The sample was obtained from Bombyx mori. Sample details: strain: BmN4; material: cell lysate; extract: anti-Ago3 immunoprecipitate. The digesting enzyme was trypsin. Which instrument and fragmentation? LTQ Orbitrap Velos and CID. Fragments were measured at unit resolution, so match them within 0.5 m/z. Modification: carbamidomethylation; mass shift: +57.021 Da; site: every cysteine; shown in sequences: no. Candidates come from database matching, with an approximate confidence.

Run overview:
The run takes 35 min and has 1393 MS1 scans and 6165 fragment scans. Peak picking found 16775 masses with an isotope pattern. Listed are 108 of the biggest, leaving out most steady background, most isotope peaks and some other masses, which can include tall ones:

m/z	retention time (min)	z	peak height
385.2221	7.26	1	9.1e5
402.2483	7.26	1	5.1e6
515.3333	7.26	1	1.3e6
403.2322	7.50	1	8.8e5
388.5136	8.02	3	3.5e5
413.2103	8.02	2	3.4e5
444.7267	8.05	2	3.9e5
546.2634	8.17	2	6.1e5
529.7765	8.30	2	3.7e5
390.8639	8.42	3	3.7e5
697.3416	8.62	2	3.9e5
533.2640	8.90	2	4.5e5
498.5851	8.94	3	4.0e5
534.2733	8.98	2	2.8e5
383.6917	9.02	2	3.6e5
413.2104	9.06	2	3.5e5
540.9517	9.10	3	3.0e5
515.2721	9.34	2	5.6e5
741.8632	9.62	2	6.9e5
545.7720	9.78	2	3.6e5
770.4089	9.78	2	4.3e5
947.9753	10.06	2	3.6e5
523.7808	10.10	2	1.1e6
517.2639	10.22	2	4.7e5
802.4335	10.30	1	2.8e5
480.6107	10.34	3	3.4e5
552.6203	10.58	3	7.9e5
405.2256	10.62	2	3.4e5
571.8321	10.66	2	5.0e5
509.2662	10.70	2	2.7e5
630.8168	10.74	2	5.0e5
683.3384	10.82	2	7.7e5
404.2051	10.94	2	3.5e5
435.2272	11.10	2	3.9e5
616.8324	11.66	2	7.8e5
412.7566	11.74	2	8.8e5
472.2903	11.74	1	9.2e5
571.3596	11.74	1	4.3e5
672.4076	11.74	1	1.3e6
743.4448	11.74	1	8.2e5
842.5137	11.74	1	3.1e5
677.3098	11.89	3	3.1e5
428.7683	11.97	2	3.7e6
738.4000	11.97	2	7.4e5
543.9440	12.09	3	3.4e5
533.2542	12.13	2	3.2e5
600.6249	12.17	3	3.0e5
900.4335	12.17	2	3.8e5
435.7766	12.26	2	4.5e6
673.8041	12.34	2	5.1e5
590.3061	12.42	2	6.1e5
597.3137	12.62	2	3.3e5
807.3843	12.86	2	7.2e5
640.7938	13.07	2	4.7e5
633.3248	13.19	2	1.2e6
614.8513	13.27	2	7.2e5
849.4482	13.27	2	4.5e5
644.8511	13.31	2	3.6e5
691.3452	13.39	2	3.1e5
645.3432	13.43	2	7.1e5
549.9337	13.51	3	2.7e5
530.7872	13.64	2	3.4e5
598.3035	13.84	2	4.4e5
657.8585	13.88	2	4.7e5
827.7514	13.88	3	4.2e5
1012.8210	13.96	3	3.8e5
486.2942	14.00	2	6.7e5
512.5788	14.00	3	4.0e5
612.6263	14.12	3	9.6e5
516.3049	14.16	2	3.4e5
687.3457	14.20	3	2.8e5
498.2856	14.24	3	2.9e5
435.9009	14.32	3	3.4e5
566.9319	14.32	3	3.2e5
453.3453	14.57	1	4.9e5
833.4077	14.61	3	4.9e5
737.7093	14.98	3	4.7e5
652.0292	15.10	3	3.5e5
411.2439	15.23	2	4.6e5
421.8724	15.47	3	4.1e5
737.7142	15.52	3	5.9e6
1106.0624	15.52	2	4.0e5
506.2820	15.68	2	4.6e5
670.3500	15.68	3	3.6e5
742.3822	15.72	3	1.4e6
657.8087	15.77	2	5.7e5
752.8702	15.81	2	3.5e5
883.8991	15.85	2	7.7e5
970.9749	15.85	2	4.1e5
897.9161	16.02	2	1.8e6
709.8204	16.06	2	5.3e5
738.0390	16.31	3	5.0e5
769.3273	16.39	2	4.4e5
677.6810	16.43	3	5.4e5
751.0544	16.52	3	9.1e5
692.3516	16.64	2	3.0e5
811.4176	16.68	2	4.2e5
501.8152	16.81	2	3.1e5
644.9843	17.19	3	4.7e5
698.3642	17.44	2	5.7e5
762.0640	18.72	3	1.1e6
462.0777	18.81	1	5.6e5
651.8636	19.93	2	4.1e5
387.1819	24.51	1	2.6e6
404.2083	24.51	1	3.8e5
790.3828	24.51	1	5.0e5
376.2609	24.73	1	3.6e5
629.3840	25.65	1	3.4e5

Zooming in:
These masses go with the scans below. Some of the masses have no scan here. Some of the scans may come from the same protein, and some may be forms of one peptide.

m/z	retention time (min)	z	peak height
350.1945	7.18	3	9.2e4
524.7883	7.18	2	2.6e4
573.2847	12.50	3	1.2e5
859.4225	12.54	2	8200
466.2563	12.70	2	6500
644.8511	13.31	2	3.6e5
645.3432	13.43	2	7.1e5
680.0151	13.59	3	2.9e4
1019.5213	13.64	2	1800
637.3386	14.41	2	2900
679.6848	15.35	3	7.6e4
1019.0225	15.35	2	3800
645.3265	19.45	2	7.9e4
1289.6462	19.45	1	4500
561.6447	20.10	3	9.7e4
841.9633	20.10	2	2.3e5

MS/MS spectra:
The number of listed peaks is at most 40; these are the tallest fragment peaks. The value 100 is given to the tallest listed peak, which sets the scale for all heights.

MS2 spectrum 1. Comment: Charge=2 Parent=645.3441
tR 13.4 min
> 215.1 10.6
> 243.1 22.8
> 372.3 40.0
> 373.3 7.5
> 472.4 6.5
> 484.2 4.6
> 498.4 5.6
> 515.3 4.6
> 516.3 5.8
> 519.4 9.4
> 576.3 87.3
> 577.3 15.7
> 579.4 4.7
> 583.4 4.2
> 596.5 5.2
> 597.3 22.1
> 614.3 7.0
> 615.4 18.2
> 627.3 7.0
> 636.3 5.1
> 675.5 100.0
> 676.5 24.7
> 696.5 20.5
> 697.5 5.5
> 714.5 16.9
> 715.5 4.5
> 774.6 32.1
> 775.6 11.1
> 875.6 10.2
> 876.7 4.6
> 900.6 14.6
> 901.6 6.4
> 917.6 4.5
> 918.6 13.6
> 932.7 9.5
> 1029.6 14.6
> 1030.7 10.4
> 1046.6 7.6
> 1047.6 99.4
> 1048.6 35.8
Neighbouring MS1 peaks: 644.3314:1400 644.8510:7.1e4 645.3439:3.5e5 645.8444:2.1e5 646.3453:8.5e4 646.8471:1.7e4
Interpretation: IEN(deam)GTVVGFPGAK
Estimated probability: 98%
Not ruled out: none in contention
Annotation: {"215.1": "a(2)", "243.1": "b(2)", "372.3": "y(4)", "373.3": "y(4) iso1", "498.4": "b(5)-H2O", "515.3": "y(11)-H2O^2", "516.3": "b(5)", "519.4": "y(5)", "576.3": "y(6)", "577.3": "y(6) iso1", "597.3": "b(6)-H2O", "615.4": "b(6)", "675.5": "y(7)", "676.5": "y(7) iso1", "696.5": "b(7)-H2O", "714.5": "b(7)", "715.5": "b(7) iso1", "774.6": "y(8)", "775.6": "y(8) iso1", "875.6": "y(9)", "876.7": "y(9) iso1", "900.6": "b(9)-H2O", "918.6": "b(9)", "932.7": "y(10)", "1029.6": "y(11)-H2O", "1047.6": "y(11)", "1048.6": "y(11) iso1"}

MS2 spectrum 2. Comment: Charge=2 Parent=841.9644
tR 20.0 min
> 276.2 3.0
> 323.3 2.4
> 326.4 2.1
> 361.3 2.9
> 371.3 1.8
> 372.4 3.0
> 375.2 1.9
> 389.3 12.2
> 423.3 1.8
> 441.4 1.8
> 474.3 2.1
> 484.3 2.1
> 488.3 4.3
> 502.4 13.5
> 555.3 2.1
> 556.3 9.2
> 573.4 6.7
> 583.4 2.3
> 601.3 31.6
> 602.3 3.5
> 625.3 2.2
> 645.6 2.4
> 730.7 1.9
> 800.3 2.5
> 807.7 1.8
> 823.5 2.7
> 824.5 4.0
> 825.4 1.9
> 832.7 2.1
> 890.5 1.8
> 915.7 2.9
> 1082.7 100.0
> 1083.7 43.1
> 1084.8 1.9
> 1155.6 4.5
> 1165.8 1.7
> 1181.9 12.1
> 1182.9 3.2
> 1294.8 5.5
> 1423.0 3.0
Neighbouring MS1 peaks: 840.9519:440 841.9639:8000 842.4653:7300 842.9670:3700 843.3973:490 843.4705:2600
Interpretation: CDILVPAAIEQVINK
Estimated probability: 99%
Not ruled out: none in contention
Annotation: {"276.2": "b(2)", "361.3": "a(3)", "371.3": "b(3)-H2O", "389.3": "b(3)", "474.3": "a(4)", "484.3": "b(4)-H2O", "502.4": "b(4)", "573.4": "a(5)", "601.3": "b(5) or y(5)", "823.5": "b(8)-NH3", "1082.7": "y(10)", "1083.7": "y(10) iso1", "1181.9": "y(11)", "1182.9": "y(11) iso1", "1294.8": "y(12)", "1423.0": "b(13)"}

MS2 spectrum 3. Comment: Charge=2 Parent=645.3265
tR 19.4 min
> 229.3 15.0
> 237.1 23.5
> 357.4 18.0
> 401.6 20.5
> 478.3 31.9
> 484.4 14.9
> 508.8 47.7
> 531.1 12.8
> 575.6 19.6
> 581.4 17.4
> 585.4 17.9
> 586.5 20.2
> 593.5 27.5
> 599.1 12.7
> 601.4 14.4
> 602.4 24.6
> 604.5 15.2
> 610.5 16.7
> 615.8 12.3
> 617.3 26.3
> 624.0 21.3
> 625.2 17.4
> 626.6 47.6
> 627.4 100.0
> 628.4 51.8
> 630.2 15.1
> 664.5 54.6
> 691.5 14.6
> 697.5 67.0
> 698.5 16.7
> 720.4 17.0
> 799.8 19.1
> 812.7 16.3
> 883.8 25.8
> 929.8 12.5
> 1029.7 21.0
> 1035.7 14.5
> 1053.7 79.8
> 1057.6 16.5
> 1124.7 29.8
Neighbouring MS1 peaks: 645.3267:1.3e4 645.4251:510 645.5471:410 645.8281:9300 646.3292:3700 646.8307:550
Interpretation: IFTTYADAGLAF
Estimated probability: 99%
Not ruled out: none in contention
Annotation: {"237.1": "y(2)", "478.3": "y(5)", "593.5": "y(6)", "626.6": "b(5)", "664.5": "y(7)", "697.5": "b(6)", "698.5": "b(6) iso1", "812.7": "b(7)", "883.8": "b(8)", "1029.7": "y(10)", "1035.7": "b(10)-H2O", "1053.7": "b(10)", "1124.7": "b(11)"}

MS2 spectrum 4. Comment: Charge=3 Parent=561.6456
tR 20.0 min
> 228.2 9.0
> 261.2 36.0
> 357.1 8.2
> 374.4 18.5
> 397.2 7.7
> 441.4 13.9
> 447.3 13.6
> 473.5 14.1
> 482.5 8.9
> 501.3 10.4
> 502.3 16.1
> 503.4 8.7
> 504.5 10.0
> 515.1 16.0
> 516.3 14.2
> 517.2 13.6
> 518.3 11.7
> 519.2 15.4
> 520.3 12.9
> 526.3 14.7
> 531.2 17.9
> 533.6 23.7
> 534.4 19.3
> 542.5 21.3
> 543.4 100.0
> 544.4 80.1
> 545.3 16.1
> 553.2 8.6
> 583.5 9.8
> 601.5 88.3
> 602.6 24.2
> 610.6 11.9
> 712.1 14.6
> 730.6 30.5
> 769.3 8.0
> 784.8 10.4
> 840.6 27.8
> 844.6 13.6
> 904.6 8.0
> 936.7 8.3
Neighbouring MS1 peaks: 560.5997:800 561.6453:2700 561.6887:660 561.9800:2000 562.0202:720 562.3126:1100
Interpretation: CDILVPAAIEQVINK
Estimated probability: 99%
Not ruled out: none in contention
Annotation: {"261.2": "y(2)", "374.4": "y(3)", "473.5": "y(4)", "502.3": "b(4)", "583.5": "y(5)-H2O or b(5)-H2O", "601.5": "y(5) or b(5)", "712.1": "b(13)^2", "730.6": "y(6)", "769.3": "b(14)^2", "840.6": "b(8)"}

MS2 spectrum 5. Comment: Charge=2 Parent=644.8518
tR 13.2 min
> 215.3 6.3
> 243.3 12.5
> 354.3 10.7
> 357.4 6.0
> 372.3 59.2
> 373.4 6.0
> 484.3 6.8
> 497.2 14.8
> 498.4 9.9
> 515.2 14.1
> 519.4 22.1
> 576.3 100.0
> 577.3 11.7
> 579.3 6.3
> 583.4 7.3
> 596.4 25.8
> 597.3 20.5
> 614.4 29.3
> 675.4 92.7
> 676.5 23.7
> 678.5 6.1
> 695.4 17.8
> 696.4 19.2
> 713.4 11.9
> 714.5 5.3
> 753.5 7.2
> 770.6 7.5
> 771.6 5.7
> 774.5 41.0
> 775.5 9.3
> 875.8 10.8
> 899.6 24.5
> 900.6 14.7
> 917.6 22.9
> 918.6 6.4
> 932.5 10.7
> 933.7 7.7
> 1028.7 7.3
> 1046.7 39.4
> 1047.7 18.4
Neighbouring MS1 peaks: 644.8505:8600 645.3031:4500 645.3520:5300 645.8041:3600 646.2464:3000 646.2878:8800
Against scan 1, the neutral mass is about 0.98 Da lighter. The peaks in common include that scan's b(2), y(4), y(5), y(6), y(7), y(8), y(9) and y(10).
Interpretation: IENGTVVGFPGAK
Estimated probability: 99%
Not ruled out: none in contention
Annotation: {"215.3": "a(2)", "243.3": "b(2)", "354.3": "y(4)-H2O", "357.4": "b(3)", "372.3": "y(4)", "373.4": "y(4) iso1", "497.2": "b(5)-H2O", "515.2": "b(5)", "519.4": "y(5)", "576.3": "y(6)", "577.3": "y(6) iso1", "579.3": "y(12)-H2O^2", "596.4": "b(6)-H2O", "614.4": "b(6)", "675.4": "y(7)", "676.5": "y(7) iso1", "695.4": "b(7)-H2O", "696.4": "b(7)-NH3", "713.4": "b(7)", "714.5": "b(7) iso1", "753.5": "b(8)-NH3", "770.6": "b(8)", "774.5": "y(8)", "775.5": "y(8) iso1", "875.8": "y(9)", "899.6": "b(9)-H2O", "900.6": "b(9)-H2O iso1", "917.6": "b(9)", "918.6": "b(9) iso1", "932.5": "y(10)", "933.7": "y(10) iso1", "1028.7": "y(11)-H2O", "1046.7": "y(11)", "1047.7": "y(11) iso1"}

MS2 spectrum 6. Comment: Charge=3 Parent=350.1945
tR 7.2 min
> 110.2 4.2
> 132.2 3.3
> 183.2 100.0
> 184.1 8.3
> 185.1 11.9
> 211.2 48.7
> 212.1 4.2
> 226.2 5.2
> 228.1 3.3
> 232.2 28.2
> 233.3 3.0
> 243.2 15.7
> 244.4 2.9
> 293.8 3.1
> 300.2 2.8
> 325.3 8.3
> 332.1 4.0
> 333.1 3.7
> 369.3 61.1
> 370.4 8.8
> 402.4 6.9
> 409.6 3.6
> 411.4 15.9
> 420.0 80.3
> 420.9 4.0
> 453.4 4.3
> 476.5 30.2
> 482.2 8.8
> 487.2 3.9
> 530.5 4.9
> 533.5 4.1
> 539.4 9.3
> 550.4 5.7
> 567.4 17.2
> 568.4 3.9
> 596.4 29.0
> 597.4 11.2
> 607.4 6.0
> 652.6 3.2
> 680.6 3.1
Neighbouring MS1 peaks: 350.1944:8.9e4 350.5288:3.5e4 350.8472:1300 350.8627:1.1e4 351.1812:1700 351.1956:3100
Interpretation: PINQGGIHGR
Estimated probability: 99%
Not ruled out: none in contention
Annotation: {"110.2": "immonium H", "183.2": "a(2)", "185.1": "y(3)^2", "211.2": "b(2)", "232.2": "y(2)", "325.3": "b(3)", "369.3": "y(3)", "370.4": "y(3) iso1", "420.0": "y(8)^2", "453.4": "b(4)", "476.5": "y(9)^2", "539.4": "y(5)", "550.4": "b(6)-NH3", "567.4": "b(6)", "568.4": "b(6) iso1", "596.4": "y(6)", "597.4": "y(6) iso1"}

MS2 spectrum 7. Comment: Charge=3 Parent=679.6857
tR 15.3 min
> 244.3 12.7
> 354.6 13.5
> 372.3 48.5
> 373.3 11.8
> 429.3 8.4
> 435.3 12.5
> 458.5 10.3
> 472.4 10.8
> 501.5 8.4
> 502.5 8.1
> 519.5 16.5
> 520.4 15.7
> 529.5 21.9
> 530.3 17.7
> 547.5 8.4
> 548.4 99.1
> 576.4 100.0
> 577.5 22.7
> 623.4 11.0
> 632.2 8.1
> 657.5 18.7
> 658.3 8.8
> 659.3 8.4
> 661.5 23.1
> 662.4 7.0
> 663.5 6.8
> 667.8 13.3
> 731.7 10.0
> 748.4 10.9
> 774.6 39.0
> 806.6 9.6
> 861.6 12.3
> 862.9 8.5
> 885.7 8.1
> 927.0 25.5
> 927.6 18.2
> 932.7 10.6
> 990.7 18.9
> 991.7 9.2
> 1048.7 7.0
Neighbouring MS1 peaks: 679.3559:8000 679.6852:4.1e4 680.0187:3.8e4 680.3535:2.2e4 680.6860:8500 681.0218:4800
Relative to scan 1, the neutral mass is about 747.36 Da heavier. Shared peaks include scan 1's y(4), y(5), y(6), y(8) and y(10). Moved by the same mass: scan 1's b(2) to 990.7 (b(8) here).
Interpretation: ALEDYRIEN(deam)GTVVGFPGAK
Estimated probability: 95%
Not ruled out: none in contention
Annotation: {"372.3": "y(4)", "373.3": "y(4) iso1", "429.3": "b(4)", "501.5": "y(5)-H2O", "519.5": "y(5)", "576.4": "y(6)", "577.5": "y(6) iso1", "657.5": "y(7)-H2O", "658.3": "y(7)-H2O iso1", "731.7": "b(13)^2", "748.4": "b(6)", "774.6": "y(8)", "861.6": "b(7)", "927.0": "y(17)^2", "932.7": "y(10)", "990.7": "b(8)", "991.7": "b(8) iso1"}

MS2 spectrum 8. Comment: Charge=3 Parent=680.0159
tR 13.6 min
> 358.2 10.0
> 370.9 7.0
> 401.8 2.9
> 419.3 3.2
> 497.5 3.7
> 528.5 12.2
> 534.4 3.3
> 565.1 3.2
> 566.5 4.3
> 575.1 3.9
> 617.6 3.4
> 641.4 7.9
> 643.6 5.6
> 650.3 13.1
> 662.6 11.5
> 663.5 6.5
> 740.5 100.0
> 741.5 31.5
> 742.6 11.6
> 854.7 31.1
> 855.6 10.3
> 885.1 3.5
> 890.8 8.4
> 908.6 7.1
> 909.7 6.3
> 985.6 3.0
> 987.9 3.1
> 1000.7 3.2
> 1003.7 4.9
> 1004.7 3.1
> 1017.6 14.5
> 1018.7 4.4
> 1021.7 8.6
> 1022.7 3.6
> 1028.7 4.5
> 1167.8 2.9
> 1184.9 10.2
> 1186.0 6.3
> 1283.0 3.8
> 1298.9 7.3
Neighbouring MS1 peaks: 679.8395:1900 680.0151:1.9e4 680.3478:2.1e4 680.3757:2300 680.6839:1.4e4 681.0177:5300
Interpretation: IGVIEHDGSIYNPDGINPK
Estimated probability: 90%
Not ruled out: none in contention
Annotation: {"358.2": "y(3)", "370.9": "y(7)^2", "528.5": "y(5)", "643.6": "y(6)", "650.3": "b(12)^2", "740.5": "y(7)", "741.5": "y(7) iso1", "854.7": "y(8)", "855.6": "y(8) iso1", "885.1": "y(16)^2", "908.6": "b(9)", "1000.7": "y(9)-NH3", "1003.7": "b(10)-H2O", "1004.7": "b(10)-H2O iso1", "1017.6": "y(9)", "1018.7": "y(9) iso1", "1021.7": "b(10)", "1022.7": "b(10) iso1", "1184.9": "b(11)", "1186.0": "b(11) iso1", "1298.9": "b(12)"}

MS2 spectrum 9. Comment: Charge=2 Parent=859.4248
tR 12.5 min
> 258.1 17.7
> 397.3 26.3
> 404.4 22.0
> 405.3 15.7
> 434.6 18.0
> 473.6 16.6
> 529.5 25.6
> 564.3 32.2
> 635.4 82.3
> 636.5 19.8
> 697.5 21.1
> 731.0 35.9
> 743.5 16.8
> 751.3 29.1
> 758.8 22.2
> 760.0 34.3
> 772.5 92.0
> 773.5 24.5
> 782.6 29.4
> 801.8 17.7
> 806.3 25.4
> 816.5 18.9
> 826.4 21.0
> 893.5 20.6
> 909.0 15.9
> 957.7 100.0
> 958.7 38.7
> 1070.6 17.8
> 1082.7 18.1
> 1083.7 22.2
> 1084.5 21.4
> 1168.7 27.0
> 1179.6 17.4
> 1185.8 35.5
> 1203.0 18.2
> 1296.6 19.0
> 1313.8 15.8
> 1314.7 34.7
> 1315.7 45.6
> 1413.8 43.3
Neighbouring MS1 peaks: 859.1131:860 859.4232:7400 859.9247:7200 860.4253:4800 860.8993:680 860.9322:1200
Interpretation: TVGFQDINAHACVTGK
Estimated probability: 99%
Not ruled out: none in contention
Annotation: {"258.1": "b(3)", "404.4": "y(4)", "564.3": "y(5)", "635.4": "y(6)", "636.5": "y(6) iso1", "731.0": "y(13)^2", "743.5": "b(7)-H2O", "772.5": "y(7)", "773.5": "y(7) iso1", "957.7": "y(9)", "958.7": "y(9) iso1", "1070.6": "y(10)", "1083.7": "b(10)", "1168.7": "y(11)-NH3", "1185.8": "y(11)", "1296.6": "b(12)-H2O or y(12)-NH3", "1313.8": "y(12)", "1314.7": "b(12)", "1413.8": "b(13)"}

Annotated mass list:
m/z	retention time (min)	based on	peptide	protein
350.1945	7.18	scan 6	PINQGGIHGR	glutamate dehydrogenase [NAD(P)(+)] (Q2F5R4)
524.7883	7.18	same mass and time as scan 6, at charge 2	PINQGGIHGR	glutamate dehydrogenase [NAD(P)(+)] (Q2F5R4)
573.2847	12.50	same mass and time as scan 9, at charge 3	TVGFQDINAHACVTGK	glutamate dehydrogenase [NAD(P)(+)] (Q2F5R4)
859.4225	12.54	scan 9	TVGFQDINAHACVTGK	glutamate dehydrogenase [NAD(P)(+)] (Q2F5R4)
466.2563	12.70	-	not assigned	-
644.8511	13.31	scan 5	IENGTVVGFPGAK	glutamate dehydrogenase [NAD(P)(+)] (Q2F5R4)
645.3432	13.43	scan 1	IEN(deam)GTVVGFPGAK	glutamate dehydrogenase [NAD(P)(+)] (Q2F5R4)
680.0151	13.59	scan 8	IGVIEHDGSIYNPDGINPK	glutamate dehydrogenase [NAD(P)(+)] (Q2F5R4)
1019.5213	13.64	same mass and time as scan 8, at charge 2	IGVIEHDGSIYNPDGINPK	glutamate dehydrogenase [NAD(P)(+)] (Q2F5R4)
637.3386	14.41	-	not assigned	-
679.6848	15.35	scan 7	ALEDYRIEN(deam)GTVVGFPGAK	glutamate dehydrogenase [NAD(P)(+)] (Q2F5R4)
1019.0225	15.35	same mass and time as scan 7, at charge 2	ALEDYRIEN(deam)GTVVGFPGAK	glutamate dehydrogenase [NAD(P)(+)] (Q2F5R4)
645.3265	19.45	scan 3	IFTTYADAGLAF	glutamate dehydrogenase [NAD(P)(+)] (Q2F5R4)
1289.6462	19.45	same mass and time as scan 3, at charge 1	IFTTYADAGLAF	glutamate dehydrogenase [NAD(P)(+)] (Q2F5R4)
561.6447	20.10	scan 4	CDILVPAAIEQVINK	glutamate dehydrogenase [NAD(P)(+)] (Q2F5R4)
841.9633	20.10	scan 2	CDILVPAAIEQVINK	glutamate dehydrogenase [NAD(P)(+)] (Q2F5R4)

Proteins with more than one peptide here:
- Scans 1, 2, 3, 4, 5, 6, 7, 8 and 9: 7 peptides of glutamate dehydrogenase [NAD(P)(+)] (692939, Q2F5R4). These scans cover residues 239-264, 324-361, 373-387 and 543-554 of its 554 residues.